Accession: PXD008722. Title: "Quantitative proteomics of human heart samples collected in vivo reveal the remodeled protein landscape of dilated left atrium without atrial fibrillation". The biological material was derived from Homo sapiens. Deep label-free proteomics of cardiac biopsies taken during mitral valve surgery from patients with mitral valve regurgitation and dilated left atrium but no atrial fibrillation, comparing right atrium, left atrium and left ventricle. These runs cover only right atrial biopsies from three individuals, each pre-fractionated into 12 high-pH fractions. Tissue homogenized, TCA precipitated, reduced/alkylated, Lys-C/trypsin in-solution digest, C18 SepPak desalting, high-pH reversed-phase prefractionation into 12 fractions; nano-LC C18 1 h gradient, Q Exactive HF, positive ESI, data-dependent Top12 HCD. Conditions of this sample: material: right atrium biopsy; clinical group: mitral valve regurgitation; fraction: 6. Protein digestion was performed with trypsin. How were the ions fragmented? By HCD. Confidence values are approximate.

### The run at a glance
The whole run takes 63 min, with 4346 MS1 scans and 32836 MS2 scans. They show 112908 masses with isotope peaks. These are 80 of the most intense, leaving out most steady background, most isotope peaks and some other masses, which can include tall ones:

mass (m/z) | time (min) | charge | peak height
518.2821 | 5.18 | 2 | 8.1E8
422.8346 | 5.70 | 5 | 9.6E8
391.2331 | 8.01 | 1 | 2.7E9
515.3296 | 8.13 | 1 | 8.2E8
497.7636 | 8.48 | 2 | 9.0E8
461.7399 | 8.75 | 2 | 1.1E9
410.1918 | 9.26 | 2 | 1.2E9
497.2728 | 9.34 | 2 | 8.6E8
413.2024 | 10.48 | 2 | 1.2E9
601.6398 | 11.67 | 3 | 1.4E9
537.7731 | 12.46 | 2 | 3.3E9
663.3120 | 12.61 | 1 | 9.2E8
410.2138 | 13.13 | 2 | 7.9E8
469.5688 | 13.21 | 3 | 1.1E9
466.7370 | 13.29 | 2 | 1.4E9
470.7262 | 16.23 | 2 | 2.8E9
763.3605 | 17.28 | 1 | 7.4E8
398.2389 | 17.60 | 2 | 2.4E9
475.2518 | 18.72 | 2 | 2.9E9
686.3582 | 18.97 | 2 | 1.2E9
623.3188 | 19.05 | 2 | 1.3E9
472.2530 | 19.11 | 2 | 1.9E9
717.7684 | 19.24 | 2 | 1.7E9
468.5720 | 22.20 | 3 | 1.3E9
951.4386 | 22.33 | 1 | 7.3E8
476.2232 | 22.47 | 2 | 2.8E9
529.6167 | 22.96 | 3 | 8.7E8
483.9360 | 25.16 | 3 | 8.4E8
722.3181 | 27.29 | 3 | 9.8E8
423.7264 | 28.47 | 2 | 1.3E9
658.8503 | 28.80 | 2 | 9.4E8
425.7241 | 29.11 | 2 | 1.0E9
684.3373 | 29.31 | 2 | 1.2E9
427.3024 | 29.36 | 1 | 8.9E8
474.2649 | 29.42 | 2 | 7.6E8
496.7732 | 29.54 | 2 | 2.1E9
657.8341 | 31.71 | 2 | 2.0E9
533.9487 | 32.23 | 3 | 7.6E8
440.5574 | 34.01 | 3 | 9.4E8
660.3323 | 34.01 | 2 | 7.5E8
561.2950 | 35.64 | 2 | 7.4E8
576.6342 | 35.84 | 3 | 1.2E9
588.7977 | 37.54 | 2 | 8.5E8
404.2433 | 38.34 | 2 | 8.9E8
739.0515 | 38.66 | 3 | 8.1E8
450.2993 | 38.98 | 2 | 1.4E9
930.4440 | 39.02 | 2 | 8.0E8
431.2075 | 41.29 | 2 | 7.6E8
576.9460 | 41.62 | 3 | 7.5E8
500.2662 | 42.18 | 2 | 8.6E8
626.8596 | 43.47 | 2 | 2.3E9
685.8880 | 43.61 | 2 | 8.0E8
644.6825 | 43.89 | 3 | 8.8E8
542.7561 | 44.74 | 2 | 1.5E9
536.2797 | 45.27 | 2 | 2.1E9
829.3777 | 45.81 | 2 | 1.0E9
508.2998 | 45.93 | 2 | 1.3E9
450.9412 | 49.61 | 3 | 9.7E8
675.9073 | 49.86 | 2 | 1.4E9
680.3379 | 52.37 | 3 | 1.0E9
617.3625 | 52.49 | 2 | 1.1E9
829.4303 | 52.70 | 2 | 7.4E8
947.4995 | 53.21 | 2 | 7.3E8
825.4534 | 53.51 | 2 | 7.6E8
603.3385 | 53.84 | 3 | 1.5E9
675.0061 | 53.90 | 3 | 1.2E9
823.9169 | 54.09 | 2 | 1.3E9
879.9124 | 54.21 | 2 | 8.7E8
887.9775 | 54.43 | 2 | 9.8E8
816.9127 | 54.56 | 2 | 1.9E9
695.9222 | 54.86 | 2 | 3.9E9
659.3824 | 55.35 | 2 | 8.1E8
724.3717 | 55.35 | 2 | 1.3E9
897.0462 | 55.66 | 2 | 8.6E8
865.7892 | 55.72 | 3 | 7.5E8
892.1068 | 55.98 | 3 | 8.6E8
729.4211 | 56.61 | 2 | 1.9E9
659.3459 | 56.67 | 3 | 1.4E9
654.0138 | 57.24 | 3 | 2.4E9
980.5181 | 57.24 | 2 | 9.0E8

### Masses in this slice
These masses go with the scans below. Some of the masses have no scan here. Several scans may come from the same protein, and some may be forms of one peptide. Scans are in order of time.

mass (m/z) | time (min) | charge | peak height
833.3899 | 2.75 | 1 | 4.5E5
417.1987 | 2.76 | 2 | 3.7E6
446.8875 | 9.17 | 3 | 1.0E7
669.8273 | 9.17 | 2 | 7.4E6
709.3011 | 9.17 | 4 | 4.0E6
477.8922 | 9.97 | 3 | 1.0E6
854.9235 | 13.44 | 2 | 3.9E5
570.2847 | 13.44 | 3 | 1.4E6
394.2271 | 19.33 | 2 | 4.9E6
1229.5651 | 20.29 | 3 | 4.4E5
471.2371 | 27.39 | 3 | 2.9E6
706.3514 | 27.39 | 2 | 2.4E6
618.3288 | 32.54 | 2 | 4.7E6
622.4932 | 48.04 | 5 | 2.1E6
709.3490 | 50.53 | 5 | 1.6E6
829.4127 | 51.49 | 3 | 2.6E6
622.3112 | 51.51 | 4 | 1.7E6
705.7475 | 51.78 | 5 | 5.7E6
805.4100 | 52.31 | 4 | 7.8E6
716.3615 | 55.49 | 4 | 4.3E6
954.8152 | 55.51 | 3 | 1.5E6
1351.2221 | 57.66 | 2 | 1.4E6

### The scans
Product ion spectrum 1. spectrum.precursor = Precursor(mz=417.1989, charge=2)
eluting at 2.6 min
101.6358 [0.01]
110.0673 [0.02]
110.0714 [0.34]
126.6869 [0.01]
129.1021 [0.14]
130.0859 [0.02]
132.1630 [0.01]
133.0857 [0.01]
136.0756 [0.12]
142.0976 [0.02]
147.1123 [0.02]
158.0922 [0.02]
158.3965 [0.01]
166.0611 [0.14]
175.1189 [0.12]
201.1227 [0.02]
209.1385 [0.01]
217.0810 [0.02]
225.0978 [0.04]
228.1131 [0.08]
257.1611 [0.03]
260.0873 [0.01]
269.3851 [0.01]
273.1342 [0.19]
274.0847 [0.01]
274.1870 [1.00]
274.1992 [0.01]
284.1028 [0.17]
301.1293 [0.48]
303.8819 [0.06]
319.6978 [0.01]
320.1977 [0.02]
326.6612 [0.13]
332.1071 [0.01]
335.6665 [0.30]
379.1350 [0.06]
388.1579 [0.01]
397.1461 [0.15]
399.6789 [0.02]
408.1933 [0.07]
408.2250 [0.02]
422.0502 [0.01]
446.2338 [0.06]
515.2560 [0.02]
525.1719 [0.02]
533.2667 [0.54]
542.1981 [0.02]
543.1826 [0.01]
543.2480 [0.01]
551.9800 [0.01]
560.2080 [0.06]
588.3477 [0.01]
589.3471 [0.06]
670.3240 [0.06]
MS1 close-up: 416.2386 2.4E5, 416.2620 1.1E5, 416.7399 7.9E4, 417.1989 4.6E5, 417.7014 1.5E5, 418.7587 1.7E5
Call: YHSGDVR 99%
From: Prostaglandin F2 receptor negative regulator (PTGFRN, Q9P2B2)
What each peak is:
101.6358 [0.01] = ?
110.0673 [0.02] = ?
110.0714 [0.34] = imm(H)
126.6869 [0.01] = ?
129.1021 [0.14] = ?
130.0859 [0.02] = ?
132.1630 [0.01] = ?
133.0857 [0.01] = ?
136.0756 [0.12] = imm(Y)
142.0976 [0.02] = ?
147.1123 [0.02] = ?
158.0922 [0.02] = y_1-NH3+
158.3965 [0.01] = ?
166.0611 [0.14] = ?
175.1189 [0.12] = y_1+
201.1227 [0.02] = ?
209.1385 [0.01] = ?
217.0810 [0.02] = ?
225.0978 [0.04] = int HS
228.1131 [0.08] = ?
257.1611 [0.03] = y_2-NH3+
260.0873 [0.01] = int SGD
269.3851 [0.01] = ?
273.1342 [0.19] = a_2+
274.0847 [0.01] = ?
274.1870 [1.00] = y_2+
274.1992 [0.01] = ?
284.1028 [0.17] = ?
301.1293 [0.48] = b_2+
303.8819 [0.06] = ?
319.6978 [0.01] = ?
320.1977 [0.02] = ?
326.6612 [0.13] = y_6-H2O++
332.1071 [0.01] = ?
335.6665 [0.30] = y_6++
379.1350 [0.06] = ?
388.1579 [0.01] = b_3+
397.1461 [0.15] = int HSGD
399.6789 [0.02] = ?
408.1933 [0.07] = p-H2O++
408.2250 [0.02] = ?
422.0502 [0.01] = ?
446.2338 [0.06] = y_4+
515.2560 [0.02] = y_5-H2O+
525.1719 [0.02] = ?
533.2667 [0.54] = y_5+
542.1981 [0.02] = b_5-H2O+
543.1826 [0.01] = ?
543.2480 [0.01] = ?
551.9800 [0.01] = ?
560.2080 [0.06] = b_5+
588.3477 [0.01] = ?
589.3471 [0.06] = ?
670.3240 [0.06] = y_6+

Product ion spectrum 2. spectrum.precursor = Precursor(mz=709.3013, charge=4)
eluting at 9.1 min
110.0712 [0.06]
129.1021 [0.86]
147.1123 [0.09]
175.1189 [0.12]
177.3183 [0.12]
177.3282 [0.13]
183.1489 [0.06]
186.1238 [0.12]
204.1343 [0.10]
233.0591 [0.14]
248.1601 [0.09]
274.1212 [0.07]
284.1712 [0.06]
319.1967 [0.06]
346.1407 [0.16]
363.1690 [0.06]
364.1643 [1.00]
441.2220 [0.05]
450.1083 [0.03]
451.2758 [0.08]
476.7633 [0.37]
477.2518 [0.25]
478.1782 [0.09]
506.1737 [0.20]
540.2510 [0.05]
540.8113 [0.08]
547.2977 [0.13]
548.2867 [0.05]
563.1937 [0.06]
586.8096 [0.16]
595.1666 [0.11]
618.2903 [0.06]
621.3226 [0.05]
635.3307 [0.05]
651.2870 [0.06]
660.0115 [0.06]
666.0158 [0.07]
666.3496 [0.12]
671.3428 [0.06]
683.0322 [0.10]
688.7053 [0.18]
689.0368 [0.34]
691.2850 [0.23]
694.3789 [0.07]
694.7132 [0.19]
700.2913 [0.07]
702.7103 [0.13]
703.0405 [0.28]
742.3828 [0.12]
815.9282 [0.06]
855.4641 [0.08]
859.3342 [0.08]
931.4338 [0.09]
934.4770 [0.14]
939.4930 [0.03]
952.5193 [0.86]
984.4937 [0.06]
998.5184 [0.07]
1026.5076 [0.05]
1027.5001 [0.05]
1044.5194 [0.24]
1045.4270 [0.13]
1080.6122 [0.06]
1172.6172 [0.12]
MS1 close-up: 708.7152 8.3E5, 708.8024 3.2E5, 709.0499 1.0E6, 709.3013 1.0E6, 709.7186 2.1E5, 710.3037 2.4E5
Call: no confident match

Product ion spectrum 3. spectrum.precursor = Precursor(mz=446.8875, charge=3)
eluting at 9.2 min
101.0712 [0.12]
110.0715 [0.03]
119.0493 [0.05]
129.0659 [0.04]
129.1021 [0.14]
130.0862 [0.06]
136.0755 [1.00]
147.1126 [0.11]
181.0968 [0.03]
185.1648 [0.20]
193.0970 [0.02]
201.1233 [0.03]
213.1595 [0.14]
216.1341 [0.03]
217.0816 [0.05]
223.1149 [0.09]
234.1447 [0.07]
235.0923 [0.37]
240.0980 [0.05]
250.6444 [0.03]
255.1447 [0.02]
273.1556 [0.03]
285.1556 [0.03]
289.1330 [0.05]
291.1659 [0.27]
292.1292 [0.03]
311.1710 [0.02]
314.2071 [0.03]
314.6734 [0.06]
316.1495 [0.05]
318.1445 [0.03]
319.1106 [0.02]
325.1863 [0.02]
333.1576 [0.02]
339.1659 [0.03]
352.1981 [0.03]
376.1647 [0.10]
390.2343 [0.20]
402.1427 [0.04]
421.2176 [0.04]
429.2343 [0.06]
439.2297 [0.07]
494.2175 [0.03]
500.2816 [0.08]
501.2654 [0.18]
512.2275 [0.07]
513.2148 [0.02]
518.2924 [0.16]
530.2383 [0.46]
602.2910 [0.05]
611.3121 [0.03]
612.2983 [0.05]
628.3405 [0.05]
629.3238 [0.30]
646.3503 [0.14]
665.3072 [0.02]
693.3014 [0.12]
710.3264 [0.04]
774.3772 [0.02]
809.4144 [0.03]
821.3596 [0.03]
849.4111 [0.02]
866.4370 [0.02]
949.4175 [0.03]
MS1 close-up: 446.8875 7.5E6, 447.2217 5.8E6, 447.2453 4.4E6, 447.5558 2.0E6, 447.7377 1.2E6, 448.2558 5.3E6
Call: KC(cam)SPGYQQVGSK 99%
From: Protein disulfide isomerase CRELD1 (CRELD1, Q96HD1)
What each peak is:
101.0712 [0.12] = imm(Q)
110.0715 [0.03] = ?
119.0493 [0.05] = ?
129.0659 [0.04] = ?
129.1021 [0.14] = y_1-H2O+
130.0862 [0.06] = y_1-NH3+
136.0755 [1.00] = imm(Y)
147.1126 [0.11] = y_1+
181.0968 [0.03] = ?
185.1648 [0.20] = ?
193.0970 [0.02] = ?
201.1233 [0.03] = ?
213.1595 [0.14] = ?
216.1341 [0.03] = y_2-H2O+
217.0816 [0.05] = ?
223.1149 [0.09] = ?
234.1447 [0.07] = y_2+
235.0923 [0.37] = ?
240.0980 [0.05] = ?
250.6444 [0.03] = y_5-H2O++
255.1447 [0.02] = ?
273.1556 [0.03] = y_3-H2O+
285.1556 [0.03] = int QVG
289.1330 [0.05] = b_2+
291.1659 [0.27] = y_3+
292.1292 [0.03] = int YQ
311.1710 [0.02] = ?
314.2071 [0.03] = ?
314.6734 [0.06] = y_6-H2O++
316.1495 [0.05] = ?
318.1445 [0.03] = int PGY
319.1106 [0.02] = ?
325.1863 [0.02] = ?
333.1576 [0.02] = ?
339.1659 [0.03] = ?
352.1981 [0.03] = ?
376.1647 [0.10] = b_3+
390.2343 [0.20] = y_4+
402.1427 [0.04] = int C(cam)SPG
421.2176 [0.04] = ?
429.2343 [0.06] = ?
439.2297 [0.07] = ?
494.2175 [0.03] = ?
500.2816 [0.08] = y_5-H2O+
501.2654 [0.18] = y_5-NH3+
512.2275 [0.07] = b_5-H2O+
513.2148 [0.02] = b_5-NH3+
518.2924 [0.16] = y_5+
530.2383 [0.46] = b_5+
602.2910 [0.05] = ?
611.3121 [0.03] = ?
612.2983 [0.05] = ?
628.3405 [0.05] = y_6-H2O+
629.3238 [0.30] = y_6-NH3+
646.3503 [0.14] = y_6+
665.3072 [0.02] = a_6+
693.3014 [0.12] = b_6+
710.3264 [0.04] = ?
774.3772 [0.02] = ?
809.4144 [0.03] = y_7+
821.3596 [0.03] = b_7+
849.4111 [0.02] = y_8-NH3+
866.4370 [0.02] = y_8+
949.4175 [0.03] = b_8+

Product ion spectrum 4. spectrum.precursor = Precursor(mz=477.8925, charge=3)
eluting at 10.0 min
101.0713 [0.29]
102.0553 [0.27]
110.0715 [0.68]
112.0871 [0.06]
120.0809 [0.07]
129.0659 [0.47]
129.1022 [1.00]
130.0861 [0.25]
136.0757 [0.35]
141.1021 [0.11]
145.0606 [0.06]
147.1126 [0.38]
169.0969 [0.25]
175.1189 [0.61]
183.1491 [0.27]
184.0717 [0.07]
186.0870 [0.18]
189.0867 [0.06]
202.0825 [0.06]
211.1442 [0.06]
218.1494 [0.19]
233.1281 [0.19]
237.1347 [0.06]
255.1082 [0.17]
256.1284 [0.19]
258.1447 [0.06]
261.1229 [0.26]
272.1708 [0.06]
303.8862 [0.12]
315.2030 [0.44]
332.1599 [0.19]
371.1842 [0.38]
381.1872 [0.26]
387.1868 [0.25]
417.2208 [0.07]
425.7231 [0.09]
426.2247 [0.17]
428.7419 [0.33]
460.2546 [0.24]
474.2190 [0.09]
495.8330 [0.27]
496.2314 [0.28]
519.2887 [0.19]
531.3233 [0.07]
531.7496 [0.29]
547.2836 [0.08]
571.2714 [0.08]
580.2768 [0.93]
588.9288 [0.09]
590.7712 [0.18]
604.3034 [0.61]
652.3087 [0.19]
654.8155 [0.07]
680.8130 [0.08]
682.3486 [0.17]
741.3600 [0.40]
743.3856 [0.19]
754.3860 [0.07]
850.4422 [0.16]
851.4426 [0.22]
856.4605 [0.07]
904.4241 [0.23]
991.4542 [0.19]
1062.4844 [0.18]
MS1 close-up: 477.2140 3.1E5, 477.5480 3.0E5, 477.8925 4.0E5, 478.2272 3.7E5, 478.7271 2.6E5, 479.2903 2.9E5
Call: AGGSPASYHGSTSPR 99%
From: Isoform 2 of Epsin-2 (EPN2, O95208-2) (or a close relative)
What each peak is:
101.0713 [0.29] = a_2+
102.0553 [0.27] = ?
110.0715 [0.68] = imm(H)
112.0871 [0.06] = imm(R-NH3)
120.0809 [0.07] = ?
129.0659 [0.47] = b_2+
129.1022 [1.00] = ?
130.0861 [0.25] = ?
136.0757 [0.35] = imm(Y)
141.1021 [0.11] = int PA-CO
145.0606 [0.06] = int GS
147.1126 [0.38] = ?
169.0969 [0.25] = int PA
175.1189 [0.61] = y_1+
183.1491 [0.27] = ?
184.0717 [0.07] = int GGS-H2O
186.0870 [0.18] = b_3+
189.0867 [0.06] = int ST
202.0825 [0.06] = int GGS
211.1442 [0.06] = ?
218.1494 [0.19] = ?
233.1281 [0.19] = ?
237.1347 [0.06] = ?
255.1082 [0.17] = b_4-H2O+
256.1284 [0.19] = int SPA
258.1447 [0.06] = ?
261.1229 [0.26] = ?
272.1708 [0.06] = y_2+
303.8862 [0.12] = ?
315.2030 [0.44] = ?
332.1599 [0.19] = ?
371.1842 [0.38] = y_7++
381.1872 [0.26] = ?
387.1868 [0.25] = ?
417.2208 [0.07] = ?
425.7231 [0.09] = ?
426.2247 [0.17] = ?
428.7419 [0.33] = ?
460.2546 [0.24] = y_4+
474.2190 [0.09] = ?
495.8330 [0.27] = ?
496.2314 [0.28] = y_9++
519.2887 [0.19] = ?
531.3233 [0.07] = ?
531.7496 [0.29] = y_10++
547.2836 [0.08] = y_5+
571.2714 [0.08] = y_11-H2O++
580.2768 [0.93] = y_11++
588.9288 [0.09] = ?
590.7712 [0.18] = ?
604.3034 [0.61] = y_6+
652.3087 [0.19] = y_13++
654.8155 [0.07] = ?
680.8130 [0.08] = y_14++
682.3486 [0.17] = ?
741.3600 [0.40] = y_7+
743.3856 [0.19] = ?
754.3860 [0.07] = ?
850.4422 [0.16] = ?
851.4426 [0.22] = ?
856.4605 [0.07] = ?
904.4241 [0.23] = y_8+
991.4542 [0.19] = y_9+
1062.4844 [0.18] = y_10+

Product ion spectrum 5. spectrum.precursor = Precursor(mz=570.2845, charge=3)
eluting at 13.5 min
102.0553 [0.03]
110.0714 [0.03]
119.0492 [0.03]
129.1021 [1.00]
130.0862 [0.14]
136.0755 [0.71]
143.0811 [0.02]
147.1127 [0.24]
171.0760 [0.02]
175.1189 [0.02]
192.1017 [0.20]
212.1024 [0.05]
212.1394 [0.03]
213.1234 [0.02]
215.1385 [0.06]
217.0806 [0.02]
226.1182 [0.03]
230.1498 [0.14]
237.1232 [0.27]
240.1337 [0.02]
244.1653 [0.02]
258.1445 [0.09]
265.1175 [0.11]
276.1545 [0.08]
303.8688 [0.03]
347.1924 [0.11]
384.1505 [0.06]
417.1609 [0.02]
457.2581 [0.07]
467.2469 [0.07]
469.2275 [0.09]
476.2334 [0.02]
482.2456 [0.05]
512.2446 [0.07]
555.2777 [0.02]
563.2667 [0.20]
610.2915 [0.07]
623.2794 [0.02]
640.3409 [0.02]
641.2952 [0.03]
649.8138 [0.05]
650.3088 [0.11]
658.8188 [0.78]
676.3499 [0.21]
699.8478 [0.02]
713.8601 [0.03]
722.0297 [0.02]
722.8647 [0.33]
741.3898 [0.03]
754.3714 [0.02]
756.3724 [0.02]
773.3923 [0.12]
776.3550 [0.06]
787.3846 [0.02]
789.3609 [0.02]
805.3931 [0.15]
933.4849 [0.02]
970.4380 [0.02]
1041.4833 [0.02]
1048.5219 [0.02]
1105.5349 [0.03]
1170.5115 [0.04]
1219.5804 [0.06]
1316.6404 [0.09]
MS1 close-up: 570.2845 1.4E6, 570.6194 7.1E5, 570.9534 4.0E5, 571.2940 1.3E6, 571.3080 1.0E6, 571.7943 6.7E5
Call: YTKPNGDKELSEAEK 99%
From: Protein O-GlcNAcase (OGA, O60502)
What each peak is:
102.0553 [0.03] = imm(E)
110.0714 [0.03] = ?
119.0492 [0.03] = ?
129.1021 [1.00] = y_1-H2O+
130.0862 [0.14] = y_1-NH3+
136.0755 [0.71] = imm(Y)
143.0811 [0.02] = ?
147.1127 [0.24] = y_1+
171.0760 [0.02] = ?
175.1189 [0.02] = ?
192.1017 [0.20] = ?
212.1024 [0.05] = int PN
212.1394 [0.03] = int TK-H2O
213.1234 [0.02] = ?
215.1385 [0.06] = ?
217.0806 [0.02] = int SE
226.1182 [0.03] = ?
230.1498 [0.14] = int TK
237.1232 [0.27] = a_2+
240.1337 [0.02] = ?
244.1653 [0.02] = ?
258.1445 [0.09] = y_2-H2O+
265.1175 [0.11] = b_2+
276.1545 [0.08] = y_2+
303.8688 [0.03] = ?
347.1924 [0.11] = y_3+
384.1505 [0.06] = int PNGD
417.1609 [0.02] = int SEAE
457.2581 [0.07] = ?
467.2469 [0.07] = y_8++
469.2275 [0.09] = ?
476.2334 [0.02] = y_4+
482.2456 [0.05] = y_13+++
512.2446 [0.07] = int PNGDK
555.2777 [0.02] = ?
563.2667 [0.20] = y_5+
610.2915 [0.07] = y_11++
623.2794 [0.02] = ?
640.3409 [0.02] = ?
641.2952 [0.03] = ?
649.8138 [0.05] = y_12-H2O++
650.3088 [0.11] = y_12-NH3++
658.8188 [0.78] = y_12++
676.3499 [0.21] = y_6+
699.8478 [0.02] = ?
713.8601 [0.03] = y_13-H2O++
722.0297 [0.02] = ?
722.8647 [0.33] = y_13++
741.3898 [0.03] = ?
754.3714 [0.02] = ?
756.3724 [0.02] = ?
773.3923 [0.12] = y_14++
776.3550 [0.06] = b_7+
787.3846 [0.02] = y_7-H2O+
789.3609 [0.02] = ?
805.3931 [0.15] = y_7+
933.4849 [0.02] = y_8+
970.4380 [0.02] = ?
1041.4833 [0.02] = ?
1048.5219 [0.02] = y_9+
1105.5349 [0.03] = y_10+
1170.5115 [0.04] = ?
1219.5804 [0.06] = y_11+
1316.6404 [0.09] = y_12+

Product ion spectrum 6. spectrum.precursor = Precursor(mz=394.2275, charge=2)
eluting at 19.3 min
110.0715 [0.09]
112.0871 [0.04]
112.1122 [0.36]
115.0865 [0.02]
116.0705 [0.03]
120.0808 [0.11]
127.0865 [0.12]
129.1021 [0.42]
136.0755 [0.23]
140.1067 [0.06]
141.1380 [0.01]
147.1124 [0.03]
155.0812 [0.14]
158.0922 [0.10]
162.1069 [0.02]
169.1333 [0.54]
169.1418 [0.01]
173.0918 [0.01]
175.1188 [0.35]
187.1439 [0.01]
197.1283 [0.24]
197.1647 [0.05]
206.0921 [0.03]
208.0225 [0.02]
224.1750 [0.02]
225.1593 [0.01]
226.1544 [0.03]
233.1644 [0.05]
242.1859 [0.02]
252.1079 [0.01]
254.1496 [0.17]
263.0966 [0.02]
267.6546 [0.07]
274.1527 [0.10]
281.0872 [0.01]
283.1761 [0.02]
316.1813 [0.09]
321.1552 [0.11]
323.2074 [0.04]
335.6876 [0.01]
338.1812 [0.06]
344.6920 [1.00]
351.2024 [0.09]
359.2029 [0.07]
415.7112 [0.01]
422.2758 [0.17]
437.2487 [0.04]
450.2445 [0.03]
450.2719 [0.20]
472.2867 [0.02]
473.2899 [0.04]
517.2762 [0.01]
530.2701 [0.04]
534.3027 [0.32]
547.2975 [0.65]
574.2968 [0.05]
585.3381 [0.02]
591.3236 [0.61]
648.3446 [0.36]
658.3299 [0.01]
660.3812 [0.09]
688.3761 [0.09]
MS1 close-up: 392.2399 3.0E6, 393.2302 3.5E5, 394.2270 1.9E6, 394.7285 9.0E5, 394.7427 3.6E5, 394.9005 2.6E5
Call: not identified

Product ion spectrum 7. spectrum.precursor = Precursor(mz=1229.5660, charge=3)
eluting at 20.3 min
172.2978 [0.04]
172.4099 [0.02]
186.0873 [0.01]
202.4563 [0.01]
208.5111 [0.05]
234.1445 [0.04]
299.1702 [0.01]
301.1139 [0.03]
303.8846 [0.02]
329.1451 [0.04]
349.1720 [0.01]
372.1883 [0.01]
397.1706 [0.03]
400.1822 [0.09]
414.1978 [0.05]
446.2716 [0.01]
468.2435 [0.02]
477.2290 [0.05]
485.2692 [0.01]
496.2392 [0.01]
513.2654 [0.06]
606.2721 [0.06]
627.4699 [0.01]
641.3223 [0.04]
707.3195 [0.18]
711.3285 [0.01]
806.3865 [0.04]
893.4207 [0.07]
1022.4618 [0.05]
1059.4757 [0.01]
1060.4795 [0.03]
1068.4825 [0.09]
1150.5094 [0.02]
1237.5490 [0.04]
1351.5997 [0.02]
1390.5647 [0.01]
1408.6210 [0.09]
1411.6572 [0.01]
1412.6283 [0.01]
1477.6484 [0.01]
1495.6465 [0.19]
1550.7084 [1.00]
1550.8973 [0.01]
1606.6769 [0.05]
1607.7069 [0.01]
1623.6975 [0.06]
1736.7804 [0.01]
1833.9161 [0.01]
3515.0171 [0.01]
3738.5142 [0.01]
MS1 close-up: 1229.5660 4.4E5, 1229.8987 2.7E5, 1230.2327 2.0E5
Call: not identified

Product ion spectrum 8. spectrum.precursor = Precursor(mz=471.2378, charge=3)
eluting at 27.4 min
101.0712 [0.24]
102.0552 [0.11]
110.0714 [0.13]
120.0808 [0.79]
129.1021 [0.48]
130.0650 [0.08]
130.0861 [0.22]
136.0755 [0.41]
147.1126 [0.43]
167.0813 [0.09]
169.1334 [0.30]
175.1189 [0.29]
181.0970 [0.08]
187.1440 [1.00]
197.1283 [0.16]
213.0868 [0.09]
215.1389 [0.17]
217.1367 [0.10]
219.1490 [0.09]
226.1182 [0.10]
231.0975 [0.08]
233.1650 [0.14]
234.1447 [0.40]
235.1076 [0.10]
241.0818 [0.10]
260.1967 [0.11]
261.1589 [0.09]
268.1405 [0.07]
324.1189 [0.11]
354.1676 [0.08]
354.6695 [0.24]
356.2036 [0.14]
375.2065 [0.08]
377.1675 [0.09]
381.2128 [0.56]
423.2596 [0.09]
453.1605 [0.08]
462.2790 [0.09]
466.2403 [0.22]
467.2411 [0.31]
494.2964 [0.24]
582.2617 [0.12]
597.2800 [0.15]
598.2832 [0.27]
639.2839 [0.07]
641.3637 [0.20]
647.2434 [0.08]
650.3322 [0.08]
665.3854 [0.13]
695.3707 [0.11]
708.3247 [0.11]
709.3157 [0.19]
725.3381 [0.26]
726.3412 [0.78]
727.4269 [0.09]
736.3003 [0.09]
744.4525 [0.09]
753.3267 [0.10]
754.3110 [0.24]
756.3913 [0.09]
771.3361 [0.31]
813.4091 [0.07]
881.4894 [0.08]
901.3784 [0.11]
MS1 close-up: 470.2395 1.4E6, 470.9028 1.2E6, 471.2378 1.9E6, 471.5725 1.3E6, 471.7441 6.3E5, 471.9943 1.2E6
Call: QRAQDGDFIFSK 99%
From: Prostaglandin F2 receptor negative regulator (PTGFRN, Q9P2B2)
What each peak is:
101.0712 [0.24] = a_1+
102.0552 [0.11] = ?
110.0714 [0.13] = ?
120.0808 [0.79] = imm(F)
129.1021 [0.48] = y_1-H2O+
130.0650 [0.08] = ?
130.0861 [0.22] = y_1-NH3+
136.0755 [0.41] = ?
147.1126 [0.43] = y_1+
167.0813 [0.09] = ?
169.1334 [0.30] = ?
175.1189 [0.29] = ?
181.0970 [0.08] = ?
187.1440 [1.00] = ?
197.1283 [0.16] = ?
213.0868 [0.09] = ?
215.1389 [0.17] = ?
217.1367 [0.10] = ?
219.1490 [0.09] = ?
226.1182 [0.10] = ?
231.0975 [0.08] = ?
233.1650 [0.14] = ?
234.1447 [0.40] = y_2+
235.1076 [0.10] = ?
241.0818 [0.10] = ?
260.1967 [0.11] = ?
261.1589 [0.09] = ?
268.1405 [0.07] = b_2-NH3+
324.1189 [0.11] = ?
354.1676 [0.08] = ?
354.6695 [0.24] = ?
356.2036 [0.14] = b_3+
375.2065 [0.08] = ?
377.1675 [0.09] = b_7-H2O++
381.2128 [0.56] = y_3+
423.2596 [0.09] = ?
453.1605 [0.08] = ?
462.2790 [0.09] = ?
466.2403 [0.22] = ?
467.2411 [0.31] = ?
494.2964 [0.24] = y_4+
582.2617 [0.12] = b_5-NH3+
597.2800 [0.15] = ?
598.2832 [0.27] = ?
639.2839 [0.07] = b_6-NH3+
641.3637 [0.20] = y_5+
647.2434 [0.08] = ?
650.3322 [0.08] = ?
665.3854 [0.13] = ?
695.3707 [0.11] = ?
708.3247 [0.11] = ?
709.3157 [0.19] = ?
725.3381 [0.26] = ?
726.3412 [0.78] = ?
727.4269 [0.09] = ?
736.3003 [0.09] = ?
744.4525 [0.09] = ?
753.3267 [0.10] = b_7-H2O+
754.3110 [0.24] = b_7-NH3+
756.3913 [0.09] = y_6+
771.3361 [0.31] = b_7+
813.4091 [0.07] = y_7+
881.4894 [0.08] = ?
901.3784 [0.11] = b_8-NH3+

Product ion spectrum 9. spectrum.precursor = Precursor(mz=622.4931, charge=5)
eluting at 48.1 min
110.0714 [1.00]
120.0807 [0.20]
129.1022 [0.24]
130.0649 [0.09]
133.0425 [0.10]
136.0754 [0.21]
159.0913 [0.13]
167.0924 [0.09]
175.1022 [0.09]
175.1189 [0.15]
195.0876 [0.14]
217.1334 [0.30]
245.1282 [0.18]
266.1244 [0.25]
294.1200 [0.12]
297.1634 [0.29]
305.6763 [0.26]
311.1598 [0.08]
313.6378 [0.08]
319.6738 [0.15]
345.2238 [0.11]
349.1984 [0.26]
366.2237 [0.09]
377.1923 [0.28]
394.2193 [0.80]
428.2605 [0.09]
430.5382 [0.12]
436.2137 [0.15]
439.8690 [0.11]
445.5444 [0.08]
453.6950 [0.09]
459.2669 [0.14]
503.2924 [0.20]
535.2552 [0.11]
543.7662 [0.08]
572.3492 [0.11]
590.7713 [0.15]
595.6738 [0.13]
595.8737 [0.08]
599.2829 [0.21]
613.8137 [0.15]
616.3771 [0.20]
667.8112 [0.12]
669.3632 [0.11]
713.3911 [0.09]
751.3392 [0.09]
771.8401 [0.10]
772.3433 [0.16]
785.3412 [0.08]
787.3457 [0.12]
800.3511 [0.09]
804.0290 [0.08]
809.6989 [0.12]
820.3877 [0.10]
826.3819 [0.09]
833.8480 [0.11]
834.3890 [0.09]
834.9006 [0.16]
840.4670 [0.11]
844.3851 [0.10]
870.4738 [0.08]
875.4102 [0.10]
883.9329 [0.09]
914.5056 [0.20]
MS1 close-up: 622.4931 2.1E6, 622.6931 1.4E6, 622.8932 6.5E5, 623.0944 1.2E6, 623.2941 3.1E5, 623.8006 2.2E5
Call: unknown

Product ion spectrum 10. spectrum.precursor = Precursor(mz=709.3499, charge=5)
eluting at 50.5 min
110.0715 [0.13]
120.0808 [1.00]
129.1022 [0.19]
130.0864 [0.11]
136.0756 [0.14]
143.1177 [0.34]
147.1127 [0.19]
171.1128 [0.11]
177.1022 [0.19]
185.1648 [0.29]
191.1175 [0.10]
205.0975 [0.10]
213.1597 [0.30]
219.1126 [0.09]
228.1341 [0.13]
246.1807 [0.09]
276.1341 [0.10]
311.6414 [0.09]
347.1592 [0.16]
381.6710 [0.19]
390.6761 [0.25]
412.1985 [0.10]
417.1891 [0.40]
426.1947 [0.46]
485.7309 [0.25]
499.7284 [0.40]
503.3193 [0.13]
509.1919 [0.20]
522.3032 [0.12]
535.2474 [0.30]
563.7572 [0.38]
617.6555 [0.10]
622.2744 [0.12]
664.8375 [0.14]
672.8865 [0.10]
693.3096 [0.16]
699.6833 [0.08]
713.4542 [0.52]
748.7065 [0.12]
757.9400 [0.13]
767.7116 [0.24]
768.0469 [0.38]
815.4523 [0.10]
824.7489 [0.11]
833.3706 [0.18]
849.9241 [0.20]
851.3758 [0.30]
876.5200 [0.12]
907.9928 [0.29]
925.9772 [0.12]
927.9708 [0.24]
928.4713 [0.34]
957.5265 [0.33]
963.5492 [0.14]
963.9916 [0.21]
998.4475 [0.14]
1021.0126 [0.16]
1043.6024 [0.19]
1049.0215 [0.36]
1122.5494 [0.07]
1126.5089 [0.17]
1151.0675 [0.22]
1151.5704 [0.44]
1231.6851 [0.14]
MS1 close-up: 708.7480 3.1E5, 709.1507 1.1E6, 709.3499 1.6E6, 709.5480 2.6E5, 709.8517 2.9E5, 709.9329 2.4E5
Call: SHM(ox)HLASAFAGIGFGNAGVHLC(cam)HGMSYPISGLVK at M+3 95%
From: Hydroxyacid-oxoacid transhydrogenase, mitochondrial (ADHFE1, Q8IWW8)
What each peak is:
110.0715 [0.13] = imm(H)
120.0808 [1.00] = imm(F)
129.1022 [0.19] = y_1-H2O+
130.0864 [0.11] = y_1-NH3+
136.0756 [0.14] = imm(Y)
143.1177 [0.34] = int GI-CO
147.1127 [0.19] = y_1+
171.1128 [0.11] = int GI
177.1022 [0.19] = int GF-CO
185.1648 [0.29] = int LV-CO
191.1175 [0.10] = int AF-CO
205.0975 [0.10] = int GF
213.1597 [0.30] = int LV
219.1126 [0.09] = int AF
228.1341 [0.13] = int GIG
246.1807 [0.09] = y_2+
276.1341 [0.10] = int FAG
311.6414 [0.09] = b_5++
347.1592 [0.16] = b_6++
381.6710 [0.19] = b_7-H2O++
390.6761 [0.25] = b_7++
412.1985 [0.10] = ?
417.1891 [0.40] = b_8-H2O++
426.1947 [0.46] = b_8++
485.7309 [0.25] = ?
499.7284 [0.40] = b_9++
503.3193 [0.13] = y_5+
509.1919 [0.20] = b_4+
522.3032 [0.12] = ?
535.2474 [0.30] = b_10++
563.7572 [0.38] = b_11++
617.6555 [0.10] = ?
622.2744 [0.12] = b_5+
664.8375 [0.14] = ?
672.8865 [0.10] = ?
693.3096 [0.16] = b_6+
699.6833 [0.08] = y_20+++
713.4542 [0.52] = y_7+
748.7065 [0.12] = y_21+++
757.9400 [0.13] = ?
767.7116 [0.24] = y_22+++
768.0469 [0.38] = y_22+++ 13C
815.4523 [0.10] = ?
824.7489 [0.11] = ?
833.3706 [0.18] = b_8-H2O+
849.9241 [0.20] = y_15++
851.3758 [0.30] = b_8+
876.5200 [0.12] = y_8+
907.9928 [0.29] = ?
925.9772 [0.12] = ?
927.9708 [0.24] = y_17++
928.4713 [0.34] = y_17++ 13C
957.5265 [0.33] = ?
963.5492 [0.14] = y_9+
963.9916 [0.21] = ?
998.4475 [0.14] = b_9+
1021.0126 [0.16] = ?
1043.6024 [0.19] = ?
1049.0215 [0.36] = y_20++
1122.5494 [0.07] = y_21++
1126.5089 [0.17] = b_11+
1151.0675 [0.22] = y_22++
1151.5704 [0.44] = y_33+++
1231.6851 [0.14] = ?

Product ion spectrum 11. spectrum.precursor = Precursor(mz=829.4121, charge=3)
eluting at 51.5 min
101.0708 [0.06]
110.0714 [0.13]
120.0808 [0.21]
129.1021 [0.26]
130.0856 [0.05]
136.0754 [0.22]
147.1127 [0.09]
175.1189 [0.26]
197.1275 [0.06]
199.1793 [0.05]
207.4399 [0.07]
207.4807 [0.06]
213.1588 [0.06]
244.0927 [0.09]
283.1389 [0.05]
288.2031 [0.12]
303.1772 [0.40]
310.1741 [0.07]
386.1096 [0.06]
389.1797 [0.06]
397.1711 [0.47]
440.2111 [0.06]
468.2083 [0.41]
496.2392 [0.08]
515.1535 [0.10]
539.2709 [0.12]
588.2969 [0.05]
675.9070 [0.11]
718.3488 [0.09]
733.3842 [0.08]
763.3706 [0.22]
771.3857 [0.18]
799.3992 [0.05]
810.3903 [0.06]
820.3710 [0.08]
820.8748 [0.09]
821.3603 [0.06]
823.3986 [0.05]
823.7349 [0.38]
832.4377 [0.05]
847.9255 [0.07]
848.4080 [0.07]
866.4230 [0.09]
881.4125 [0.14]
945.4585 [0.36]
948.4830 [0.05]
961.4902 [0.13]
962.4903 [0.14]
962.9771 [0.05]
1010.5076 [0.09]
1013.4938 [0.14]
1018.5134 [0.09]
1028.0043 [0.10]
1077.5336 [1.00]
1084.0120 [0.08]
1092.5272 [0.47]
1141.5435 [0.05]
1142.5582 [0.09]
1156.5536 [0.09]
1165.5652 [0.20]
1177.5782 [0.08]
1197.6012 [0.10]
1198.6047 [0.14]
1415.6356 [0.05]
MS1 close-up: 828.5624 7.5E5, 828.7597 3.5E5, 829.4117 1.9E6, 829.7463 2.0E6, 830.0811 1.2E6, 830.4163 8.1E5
Call: RFLC(cam)GVVEGFYGRPWVMEQR 99%
From: Protein O-GlcNAcase (OGA, O60502)
What each peak is:
101.0708 [0.06] = imm(Q)
110.0714 [0.13] = ?
120.0808 [0.21] = imm(F)
129.1021 [0.26] = ?
130.0856 [0.05] = ?
136.0754 [0.22] = imm(Y)
147.1127 [0.09] = ?
175.1189 [0.26] = y_1+
197.1275 [0.06] = ?
199.1793 [0.05] = ?
207.4399 [0.07] = ?
207.4807 [0.06] = ?
213.1588 [0.06] = ?
244.0927 [0.09] = ?
283.1389 [0.05] = ?
288.2031 [0.12] = ?
303.1772 [0.40] = y_2+
310.1741 [0.07] = ?
386.1096 [0.06] = ?
389.1797 [0.06] = ?
397.1711 [0.47] = ?
440.2111 [0.06] = ?
468.2083 [0.41] = ?
496.2392 [0.08] = ?
515.1535 [0.10] = ?
539.2709 [0.12] = ?
588.2969 [0.05] = ?
675.9070 [0.11] = ?
718.3488 [0.09] = ?
733.3842 [0.08] = b_6+
763.3706 [0.22] = y_12++
771.3857 [0.18] = b_13++
799.3992 [0.05] = ?
810.3903 [0.06] = ?
820.3710 [0.08] = ?
820.8748 [0.09] = ?
821.3603 [0.06] = ?
823.3986 [0.05] = p-H2O+++
823.7349 [0.38] = p-NH3+++
832.4377 [0.05] = ?
847.9255 [0.07] = ?
848.4080 [0.07] = y_6+
866.4230 [0.09] = ?
881.4125 [0.14] = ?
945.4585 [0.36] = y_7+
948.4830 [0.05] = ?
961.4902 [0.13] = b_8+
962.4903 [0.14] = b_16++
962.9771 [0.05] = ?
1010.5076 [0.09] = ?
1013.4938 [0.14] = ?
1018.5134 [0.09] = b_9+
1028.0043 [0.10] = b_17++
1077.5336 [1.00] = ?
1084.0120 [0.08] = b_18-NH3++
1092.5272 [0.47] = b_18++
1141.5435 [0.05] = y_9-NH3+
1142.5582 [0.09] = ?
1156.5536 [0.09] = b_19++
1165.5652 [0.20] = ?
1177.5782 [0.08] = ?
1197.6012 [0.10] = ?
1198.6047 [0.14] = ?
1415.6356 [0.05] = ?

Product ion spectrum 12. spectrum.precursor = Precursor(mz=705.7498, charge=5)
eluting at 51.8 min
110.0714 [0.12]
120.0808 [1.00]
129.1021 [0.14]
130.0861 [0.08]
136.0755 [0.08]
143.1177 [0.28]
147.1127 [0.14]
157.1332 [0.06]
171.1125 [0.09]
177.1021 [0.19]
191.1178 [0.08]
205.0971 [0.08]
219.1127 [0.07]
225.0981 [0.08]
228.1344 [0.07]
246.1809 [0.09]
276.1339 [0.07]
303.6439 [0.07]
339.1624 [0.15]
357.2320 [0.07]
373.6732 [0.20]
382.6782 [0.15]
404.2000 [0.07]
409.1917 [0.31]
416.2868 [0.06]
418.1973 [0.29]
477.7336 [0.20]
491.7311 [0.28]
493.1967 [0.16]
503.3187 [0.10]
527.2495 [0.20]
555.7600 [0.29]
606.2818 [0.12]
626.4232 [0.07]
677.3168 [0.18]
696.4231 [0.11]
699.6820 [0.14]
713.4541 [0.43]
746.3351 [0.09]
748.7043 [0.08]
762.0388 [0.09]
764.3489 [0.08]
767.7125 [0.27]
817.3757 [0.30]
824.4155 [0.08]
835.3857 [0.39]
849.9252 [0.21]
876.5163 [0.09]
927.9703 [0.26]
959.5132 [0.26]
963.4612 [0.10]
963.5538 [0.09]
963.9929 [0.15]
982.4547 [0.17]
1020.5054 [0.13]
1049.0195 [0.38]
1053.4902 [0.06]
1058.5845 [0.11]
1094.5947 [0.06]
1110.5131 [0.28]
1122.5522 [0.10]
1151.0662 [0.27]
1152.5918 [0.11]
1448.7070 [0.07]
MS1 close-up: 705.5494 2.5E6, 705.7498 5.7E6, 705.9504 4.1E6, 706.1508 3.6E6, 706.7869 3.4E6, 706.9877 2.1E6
Call: SHMHLASAFAGIGFGNAGVHLC(cam)HGMSYPISGLVK at M+1 99%
From: Hydroxyacid-oxoacid transhydrogenase, mitochondrial (ADHFE1, Q8IWW8)
What each peak is:
110.0714 [0.12] = imm(H)
120.0808 [1.00] = imm(F)
129.1021 [0.14] = y_1-H2O+
130.0861 [0.08] = y_1-NH3+
136.0755 [0.08] = imm(Y)
143.1177 [0.28] = int GI-CO
147.1127 [0.14] = y_1+
157.1332 [0.06] = ?
171.1125 [0.09] = int GI
177.1021 [0.19] = int GF-CO
191.1178 [0.08] = int AF-CO
205.0971 [0.08] = int GF
219.1127 [0.07] = int AF
225.0981 [0.08] = b_2+
228.1344 [0.07] = int GIG
246.1809 [0.09] = y_2+
276.1339 [0.07] = int FAG
303.6439 [0.07] = b_5++
339.1624 [0.15] = b_6++
357.2320 [0.07] = y_7++
373.6732 [0.20] = b_7-H2O++
382.6782 [0.15] = b_7++
404.2000 [0.07] = ?
409.1917 [0.31] = b_8-H2O++
416.2868 [0.06] = y_4+
418.1973 [0.29] = b_8++
477.7336 [0.20] = ?
491.7311 [0.28] = b_9++
493.1967 [0.16] = b_4+
503.3187 [0.10] = y_5+
527.2495 [0.20] = b_10++
555.7600 [0.29] = b_11++
606.2818 [0.12] = b_5+
626.4232 [0.07] = ?
677.3168 [0.18] = b_6+
696.4231 [0.11] = y_7-NH3+
699.6820 [0.14] = y_20+++
713.4541 [0.43] = y_7+
746.3351 [0.09] = b_7-H2O+
748.7043 [0.08] = y_21+++
762.0388 [0.09] = ?
764.3489 [0.08] = b_7+
767.7125 [0.27] = y_22+++
817.3757 [0.30] = b_8-H2O+
824.4155 [0.08] = y_24+++
835.3857 [0.39] = b_8+
849.9252 [0.21] = y_15++
876.5163 [0.09] = y_8+
927.9703 [0.26] = y_17++
959.5132 [0.26] = ?
963.4612 [0.10] = ?
963.5538 [0.09] = y_9+
963.9929 [0.15] = ?
982.4547 [0.17] = b_9+
1020.5054 [0.13] = y_19++
1049.0195 [0.38] = y_20++
1053.4902 [0.06] = b_10+
1058.5845 [0.11] = ?
1094.5947 [0.06] = y_10+
1110.5131 [0.28] = b_11+
1122.5522 [0.10] = y_21++
1151.0662 [0.27] = y_22++
1152.5918 [0.11] = ?
1448.7070 [0.07] = y_13+

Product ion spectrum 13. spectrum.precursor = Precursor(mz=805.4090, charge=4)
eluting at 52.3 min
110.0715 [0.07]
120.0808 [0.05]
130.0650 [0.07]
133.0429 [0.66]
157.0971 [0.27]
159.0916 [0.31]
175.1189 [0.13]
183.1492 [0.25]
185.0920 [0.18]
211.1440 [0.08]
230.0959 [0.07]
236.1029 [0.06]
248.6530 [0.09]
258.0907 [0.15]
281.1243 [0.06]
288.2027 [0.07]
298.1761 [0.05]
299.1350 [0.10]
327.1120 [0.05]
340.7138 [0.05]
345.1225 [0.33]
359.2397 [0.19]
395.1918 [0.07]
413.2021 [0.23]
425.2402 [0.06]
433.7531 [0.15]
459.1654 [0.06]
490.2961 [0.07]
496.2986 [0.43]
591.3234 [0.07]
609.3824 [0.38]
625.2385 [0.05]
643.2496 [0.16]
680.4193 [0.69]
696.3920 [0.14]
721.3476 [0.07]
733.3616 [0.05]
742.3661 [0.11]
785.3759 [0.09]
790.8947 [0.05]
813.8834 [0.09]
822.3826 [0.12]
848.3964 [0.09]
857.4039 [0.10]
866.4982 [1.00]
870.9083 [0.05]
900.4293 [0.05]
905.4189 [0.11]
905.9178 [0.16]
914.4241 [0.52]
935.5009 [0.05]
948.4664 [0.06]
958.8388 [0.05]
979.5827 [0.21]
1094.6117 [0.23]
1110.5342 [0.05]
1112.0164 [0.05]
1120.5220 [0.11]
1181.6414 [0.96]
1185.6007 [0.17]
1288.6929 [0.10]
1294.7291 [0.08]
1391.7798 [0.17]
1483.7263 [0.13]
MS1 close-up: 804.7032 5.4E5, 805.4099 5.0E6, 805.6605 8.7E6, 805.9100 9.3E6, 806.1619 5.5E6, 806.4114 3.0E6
Call: SPC(cam)PSNPITRPAYQGSNPISDIWAIHALR 99%
From: Hydroxyacid-oxoacid transhydrogenase, mitochondrial (ADHFE1, Q8IWW8)
What each peak is:
110.0715 [0.07] = imm(H)
120.0808 [0.05] = ?
130.0650 [0.07] = ?
133.0429 [0.66] = imm(C(cam))
157.0971 [0.27] = a_2+
159.0916 [0.31] = imm(W)
175.1189 [0.13] = y_1+
183.1492 [0.25] = int PI-CO
185.0920 [0.18] = b_2+
211.1440 [0.08] = int PI
230.0959 [0.07] = int PC(cam)-CO
236.1029 [0.06] = ?
248.6530 [0.09] = y_4++
258.0907 [0.15] = int PC(cam)
281.1243 [0.06] = int PSN-H2O
288.2027 [0.07] = y_2+
298.1761 [0.05] = int PIS
299.1350 [0.10] = int PSN
327.1120 [0.05] = b_3-H2O+
340.7138 [0.05] = y_6++
345.1225 [0.33] = b_3+
359.2397 [0.19] = y_3+
395.1918 [0.07] = ?
413.2021 [0.23] = int PISD
425.2402 [0.06] = y_7-NH3++
433.7531 [0.15] = y_7++
459.1654 [0.06] = int C(cam)PSN
490.2961 [0.07] = y_8++
496.2986 [0.43] = y_4+
591.3234 [0.07] = y_10++
609.3824 [0.38] = y_5+
625.2385 [0.05] = b_6-H2O+
643.2496 [0.16] = b_6+
680.4193 [0.69] = y_6+
696.3920 [0.14] = y_12++
721.3476 [0.07] = b_13++
733.3616 [0.05] = ?
742.3661 [0.11] = ?
785.3759 [0.09] = b_14++
790.8947 [0.05] = ?
813.8834 [0.09] = b_15++
822.3826 [0.12] = ?
848.3964 [0.09] = b_16-H2O++
857.4039 [0.10] = b_16++
866.4982 [1.00] = y_7+
870.9083 [0.05] = ?
900.4293 [0.05] = ?
905.4189 [0.11] = b_17-H2O++
905.9178 [0.16] = b_17-NH3++
914.4241 [0.52] = b_17++
935.5009 [0.05] = ?
948.4664 [0.06] = ?
958.8388 [0.05] = y_26+++
979.5827 [0.21] = y_8+
1094.6117 [0.23] = y_9+
1110.5342 [0.05] = b_10+
1112.0164 [0.05] = b_21-NH3++
1120.5220 [0.11] = b_21++
1181.6414 [0.96] = y_10+
1185.6007 [0.17] = ?
1288.6929 [0.10] = y_23++
1294.7291 [0.08] = y_11+
1391.7798 [0.17] = y_12+
1483.7263 [0.13] = ?

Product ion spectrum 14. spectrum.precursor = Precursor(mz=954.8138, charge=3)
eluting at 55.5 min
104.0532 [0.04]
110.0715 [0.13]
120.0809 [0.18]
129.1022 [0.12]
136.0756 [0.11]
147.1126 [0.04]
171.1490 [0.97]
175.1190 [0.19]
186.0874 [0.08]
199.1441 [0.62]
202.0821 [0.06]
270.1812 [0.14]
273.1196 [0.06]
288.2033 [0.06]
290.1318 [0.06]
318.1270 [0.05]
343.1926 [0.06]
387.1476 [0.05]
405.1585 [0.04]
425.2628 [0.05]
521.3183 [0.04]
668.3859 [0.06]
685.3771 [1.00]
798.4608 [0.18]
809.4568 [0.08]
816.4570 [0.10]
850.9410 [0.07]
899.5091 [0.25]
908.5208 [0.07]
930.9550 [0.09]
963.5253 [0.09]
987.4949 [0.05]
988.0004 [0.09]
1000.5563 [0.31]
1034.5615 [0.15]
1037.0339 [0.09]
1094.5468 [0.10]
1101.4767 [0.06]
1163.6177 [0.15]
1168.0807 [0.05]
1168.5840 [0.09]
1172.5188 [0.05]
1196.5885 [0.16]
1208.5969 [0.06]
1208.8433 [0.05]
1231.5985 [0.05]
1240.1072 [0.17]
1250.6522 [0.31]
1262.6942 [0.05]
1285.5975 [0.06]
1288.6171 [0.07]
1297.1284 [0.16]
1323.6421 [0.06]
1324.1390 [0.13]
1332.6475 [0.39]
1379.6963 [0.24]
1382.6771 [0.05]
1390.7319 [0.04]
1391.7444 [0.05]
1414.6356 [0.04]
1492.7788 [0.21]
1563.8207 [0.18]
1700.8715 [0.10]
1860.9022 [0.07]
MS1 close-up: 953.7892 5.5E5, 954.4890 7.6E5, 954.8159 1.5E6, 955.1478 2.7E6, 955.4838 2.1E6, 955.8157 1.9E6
Call: VVANSGFDVLC(cam)HALESYTTLPYHLR 99%
From: Hydroxyacid-oxoacid transhydrogenase, mitochondrial (ADHFE1, Q8IWW8)
What each peak is:
104.0532 [0.04] = ?
110.0715 [0.13] = imm(H)
120.0809 [0.18] = imm(F)
129.1022 [0.12] = ?
136.0756 [0.11] = imm(Y)
147.1126 [0.04] = ?
171.1490 [0.97] = a_2+
175.1190 [0.19] = y_1+
186.0874 [0.08] = int AN
199.1441 [0.62] = b_2+
202.0821 [0.06] = int NS
270.1812 [0.14] = b_3+
273.1196 [0.06] = int ANS
288.2033 [0.06] = y_2+
290.1318 [0.06] = ?
318.1270 [0.05] = ?
343.1926 [0.06] = y_5++
387.1476 [0.05] = ?
405.1585 [0.04] = ?
425.2628 [0.05] = y_3+
521.3183 [0.04] = ?
668.3859 [0.06] = ?
685.3771 [1.00] = y_5+
798.4608 [0.18] = y_6+
809.4568 [0.08] = ?
816.4570 [0.10] = ?
850.9410 [0.07] = y_14++
899.5091 [0.25] = y_7+
908.5208 [0.07] = ?
930.9550 [0.09] = y_15++
963.5253 [0.09] = ?
987.4949 [0.05] = y_16++
988.0004 [0.09] = y_16++ 13C
1000.5563 [0.31] = y_8+
1034.5615 [0.15] = ?
1037.0339 [0.09] = y_17++
1094.5468 [0.10] = y_18++
1101.4767 [0.06] = ?
1163.6177 [0.15] = y_9+
1168.0807 [0.05] = y_19++
1168.5840 [0.09] = y_19++ 13C
1172.5188 [0.05] = ?
1196.5885 [0.16] = y_20++
1208.5969 [0.06] = ?
1208.8433 [0.05] = ?
1231.5985 [0.05] = y_21-NH3++
1240.1072 [0.17] = y_21++
1250.6522 [0.31] = y_10+
1262.6942 [0.05] = ?
1285.5975 [0.06] = ?
1288.6171 [0.07] = y_22-NH3++
1297.1284 [0.16] = y_22++
1323.6421 [0.06] = y_23-H2O++
1324.1390 [0.13] = y_23-NH3++
1332.6475 [0.39] = y_23++
1379.6963 [0.24] = y_11+
1382.6771 [0.05] = ?
1390.7319 [0.04] = ?
1391.7444 [0.05] = ?
1414.6356 [0.04] = ?
1492.7788 [0.21] = y_12+
1563.8207 [0.18] = y_13+
1700.8715 [0.10] = y_14+
1860.9022 [0.07] = y_15+
Probable second peptide in the scan: MWSIENIAFGSGGGLLQK, charge 2, m/z 954.49; its peaks: y_1+ 147.1126, b_2+ 318.1270, b_3+ 405.1585, y_9+ 816.4570, y_10+ 963.5253, y_11+ 1034.5615, y_14+ 1390.7319

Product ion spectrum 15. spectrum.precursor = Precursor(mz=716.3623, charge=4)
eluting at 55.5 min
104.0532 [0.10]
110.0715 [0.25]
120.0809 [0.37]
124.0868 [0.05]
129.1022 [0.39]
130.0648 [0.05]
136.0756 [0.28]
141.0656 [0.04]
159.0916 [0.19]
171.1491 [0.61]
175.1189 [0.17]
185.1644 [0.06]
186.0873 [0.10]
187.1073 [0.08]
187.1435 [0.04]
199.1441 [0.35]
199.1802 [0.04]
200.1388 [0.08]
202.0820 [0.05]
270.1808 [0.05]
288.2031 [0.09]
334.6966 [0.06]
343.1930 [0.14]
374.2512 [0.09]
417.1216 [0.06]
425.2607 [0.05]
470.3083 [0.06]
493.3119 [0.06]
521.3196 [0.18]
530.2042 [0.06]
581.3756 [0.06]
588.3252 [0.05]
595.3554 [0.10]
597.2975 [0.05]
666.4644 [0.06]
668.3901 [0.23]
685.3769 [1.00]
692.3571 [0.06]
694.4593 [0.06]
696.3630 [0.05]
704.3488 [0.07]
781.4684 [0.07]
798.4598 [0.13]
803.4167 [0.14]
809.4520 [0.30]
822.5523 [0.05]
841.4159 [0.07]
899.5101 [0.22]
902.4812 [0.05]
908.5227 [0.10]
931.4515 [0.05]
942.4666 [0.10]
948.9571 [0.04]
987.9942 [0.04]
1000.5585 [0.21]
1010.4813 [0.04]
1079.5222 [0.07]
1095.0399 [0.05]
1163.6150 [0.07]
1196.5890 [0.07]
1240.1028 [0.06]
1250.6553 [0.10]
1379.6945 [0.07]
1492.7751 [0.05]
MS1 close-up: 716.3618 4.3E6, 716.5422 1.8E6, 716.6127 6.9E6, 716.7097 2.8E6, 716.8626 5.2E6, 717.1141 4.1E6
The same neutral mass as scan 14, at another charge and at about the same time. Recurring here: scan 14's y_7+, y_8+, y_9+, y_10+, y_11+, y_12+, y_20++ and y_21++.
Call: VVANSGFDVLC(cam)HALESYTTLPYHLR 99%
From: Hydroxyacid-oxoacid transhydrogenase, mitochondrial (ADHFE1, Q8IWW8)
What each peak is:
104.0532 [0.10] = ?
110.0715 [0.25] = imm(H)
120.0809 [0.37] = imm(F)
124.0868 [0.05] = ?
129.1022 [0.39] = ?
130.0648 [0.05] = ?
136.0756 [0.28] = imm(Y)
141.0656 [0.04] = ?
159.0916 [0.19] = ?
171.1491 [0.61] = a_2+
175.1189 [0.17] = y_1+
185.1644 [0.06] = ?
186.0873 [0.10] = int AN
187.1073 [0.08] = ?
187.1435 [0.04] = ?
199.1441 [0.35] = b_2+
199.1802 [0.04] = ?
200.1388 [0.08] = ?
202.0820 [0.05] = int NS
270.1808 [0.05] = b_3+
288.2031 [0.09] = y_2+
334.6966 [0.06] = ?
343.1930 [0.14] = y_5++
374.2512 [0.09] = ?
417.1216 [0.06] = ?
425.2607 [0.05] = y_3+
470.3083 [0.06] = ?
493.3119 [0.06] = ?
521.3196 [0.18] = ?
530.2042 [0.06] = ?
581.3756 [0.06] = ?
588.3252 [0.05] = y_4+
595.3554 [0.10] = ?
597.2975 [0.05] = ?
666.4644 [0.06] = ?
668.3901 [0.23] = ?
685.3769 [1.00] = y_5+
692.3571 [0.06] = ?
694.4593 [0.06] = ?
696.3630 [0.05] = ?
704.3488 [0.07] = ?
781.4684 [0.07] = ?
798.4598 [0.13] = y_6+
803.4167 [0.14] = ?
809.4520 [0.30] = ?
822.5523 [0.05] = ?
841.4159 [0.07] = ?
899.5101 [0.22] = y_7+
902.4812 [0.05] = ?
908.5227 [0.10] = ?
931.4515 [0.05] = ?
942.4666 [0.10] = ?
948.9571 [0.04] = ?
987.9942 [0.04] = ?
1000.5585 [0.21] = y_8+
1010.4813 [0.04] = ?
1079.5222 [0.07] = ?
1095.0399 [0.05] = ?
1163.6150 [0.07] = y_9+
1196.5890 [0.07] = y_20++
1240.1028 [0.06] = y_21++
1250.6553 [0.10] = y_10+
1379.6945 [0.07] = y_11+
1492.7751 [0.05] = y_12+

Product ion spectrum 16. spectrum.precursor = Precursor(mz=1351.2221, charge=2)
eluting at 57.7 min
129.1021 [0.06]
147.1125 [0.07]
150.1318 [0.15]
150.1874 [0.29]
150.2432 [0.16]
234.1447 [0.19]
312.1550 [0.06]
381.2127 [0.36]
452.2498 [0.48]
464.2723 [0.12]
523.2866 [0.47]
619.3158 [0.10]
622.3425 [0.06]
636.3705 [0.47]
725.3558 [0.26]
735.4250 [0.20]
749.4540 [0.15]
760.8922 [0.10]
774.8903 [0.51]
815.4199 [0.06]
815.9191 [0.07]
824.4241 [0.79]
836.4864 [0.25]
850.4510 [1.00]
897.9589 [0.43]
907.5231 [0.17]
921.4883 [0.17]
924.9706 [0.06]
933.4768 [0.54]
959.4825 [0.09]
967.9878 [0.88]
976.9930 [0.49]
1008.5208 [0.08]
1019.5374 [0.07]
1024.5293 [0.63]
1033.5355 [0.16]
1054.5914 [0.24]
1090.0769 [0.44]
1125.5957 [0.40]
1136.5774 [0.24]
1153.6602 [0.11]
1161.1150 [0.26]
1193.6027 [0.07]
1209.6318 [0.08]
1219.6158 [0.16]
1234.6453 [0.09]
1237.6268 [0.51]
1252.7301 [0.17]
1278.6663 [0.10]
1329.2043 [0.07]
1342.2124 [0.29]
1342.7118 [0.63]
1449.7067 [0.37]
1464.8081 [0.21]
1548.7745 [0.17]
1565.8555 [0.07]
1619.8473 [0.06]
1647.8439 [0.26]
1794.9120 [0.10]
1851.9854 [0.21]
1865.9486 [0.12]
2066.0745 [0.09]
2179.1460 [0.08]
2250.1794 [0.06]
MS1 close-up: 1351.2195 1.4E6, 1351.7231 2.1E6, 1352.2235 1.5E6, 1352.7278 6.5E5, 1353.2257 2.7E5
Call: RGIHSAIDASQTPDVVFASILAAFSK 99%
From: Adenylate kinase 2, mitochondrial (AK2, P54819)
What each peak is:
129.1021 [0.06] = y_1-H2O+
147.1125 [0.07] = y_1+
150.1318 [0.15] = ?
150.1874 [0.29] = ?
150.2432 [0.16] = ?
234.1447 [0.19] = y_2+
312.1550 [0.06] = int PDV
381.2127 [0.36] = y_3+
452.2498 [0.48] = y_4+
464.2723 [0.12] = b_4+
523.2866 [0.47] = y_5+
619.3158 [0.10] = ?
622.3425 [0.06] = b_6+
636.3705 [0.47] = y_6+
725.3558 [0.26] = b_14++
735.4250 [0.20] = b_7+
749.4540 [0.15] = y_7+
760.8922 [0.10] = ?
774.8903 [0.51] = b_15++
815.4199 [0.06] = b_16-H2O++
815.9191 [0.07] = b_16-NH3++
824.4241 [0.79] = b_16++
836.4864 [0.25] = y_8+
850.4510 [1.00] = b_8+
897.9589 [0.43] = b_17++
907.5231 [0.17] = y_9+
921.4883 [0.17] = b_9+
924.9706 [0.06] = b_18-NH3++
933.4768 [0.54] = b_18++
959.4825 [0.09] = ?
967.9878 [0.88] = b_19-H2O++
976.9930 [0.49] = b_19++
1008.5208 [0.08] = b_10+
1019.5374 [0.07] = ?
1024.5293 [0.63] = b_20-H2O++
1033.5355 [0.16] = b_20++
1054.5914 [0.24] = y_10+
1090.0769 [0.44] = b_21++
1125.5957 [0.40] = b_22++
1136.5774 [0.24] = b_11+
1153.6602 [0.11] = y_11+
1161.1150 [0.26] = b_23++
1193.6027 [0.07] = ?
1209.6318 [0.08] = a_12+
1219.6158 [0.16] = b_12-H2O+
1234.6453 [0.09] = b_24++
1237.6268 [0.51] = b_12+
1252.7301 [0.17] = y_12+
1278.6663 [0.10] = ?
1329.2043 [0.07] = ?
1342.2124 [0.29] = p-H2O++
1342.7118 [0.63] = p-NH3++
1449.7067 [0.37] = b_14+
1464.8081 [0.21] = y_14+
1548.7745 [0.17] = b_15+
1565.8555 [0.07] = y_15+
1619.8473 [0.06] = a_16+
1647.8439 [0.26] = b_16+
1794.9120 [0.10] = b_17+
1851.9854 [0.21] = y_18+
1865.9486 [0.12] = b_18+
2066.0745 [0.09] = b_20+
2179.1460 [0.08] = b_21+
2250.1794 [0.06] = b_22+

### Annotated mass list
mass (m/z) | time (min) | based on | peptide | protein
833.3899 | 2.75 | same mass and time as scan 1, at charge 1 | YHSGDVR | PTGFRN
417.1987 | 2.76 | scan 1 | YHSGDVR | PTGFRN
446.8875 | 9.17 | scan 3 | KC(cam)SPGYQQVGSK | CRELD1
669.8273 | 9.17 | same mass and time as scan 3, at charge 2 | KC(cam)SPGYQQVGSK | CRELD1
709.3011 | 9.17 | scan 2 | not assigned | -
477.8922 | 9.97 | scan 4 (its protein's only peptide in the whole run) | AGGSPASYHGSTSPR | EPN2 (or a close relative) (rests on one peptide)
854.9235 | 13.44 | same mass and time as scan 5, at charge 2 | YTKPNGDKELSEAEK | OGA
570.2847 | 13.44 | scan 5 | YTKPNGDKELSEAEK | OGA
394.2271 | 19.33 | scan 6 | not assigned | -
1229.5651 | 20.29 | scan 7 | not assigned | -
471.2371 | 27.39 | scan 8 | QRAQDGDFIFSK | PTGFRN
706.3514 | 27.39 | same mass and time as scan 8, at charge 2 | QRAQDGDFIFSK | PTGFRN
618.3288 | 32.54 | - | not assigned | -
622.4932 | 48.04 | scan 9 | not assigned | -
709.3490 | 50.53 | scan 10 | SHM(ox)HLASAFAGIGFGNAGVHLC(cam)HGMSYPISGLVK at M+3 | ADHFE1
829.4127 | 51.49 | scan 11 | RFLC(cam)GVVEGFYGRPWVMEQR | OGA
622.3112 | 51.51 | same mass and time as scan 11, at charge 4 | RFLC(cam)GVVEGFYGRPWVMEQR | OGA
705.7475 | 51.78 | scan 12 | SHMHLASAFAGIGFGNAGVHLC(cam)HGMSYPISGLVK at M+1 | ADHFE1
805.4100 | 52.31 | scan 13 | SPC(cam)PSNPITRPAYQGSNPISDIWAIHALR | ADHFE1
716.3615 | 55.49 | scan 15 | VVANSGFDVLC(cam)HALESYTTLPYHLR | ADHFE1
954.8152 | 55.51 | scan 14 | VVANSGFDVLC(cam)HALESYTTLPYHLR | ADHFE1
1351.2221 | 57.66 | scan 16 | RGIHSAIDASQTPDVVFASILAAFSK | AK2

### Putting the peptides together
- Scans 1 and 8: 2 peptides of Prostaglandin F2 receptor negative regulator (PTGFRN, Q9P2B2). These scans cover residues 215-221 and 481-492 of its 879 residues.
- Scans 5 and 11: 2 peptides of Protein O-GlcNAcase (OGA, O60502). These scans cover residues 59-78 and 805-819 of its 916 residues.
- Scans 10, 12, 13, 14 and 15: 3 peptides of Hydroxyacid-oxoacid transhydrogenase, mitochondrial (ADHFE1, Q8IWW8). These scans cover residues 235-288 and 308-341 of its 467 residues.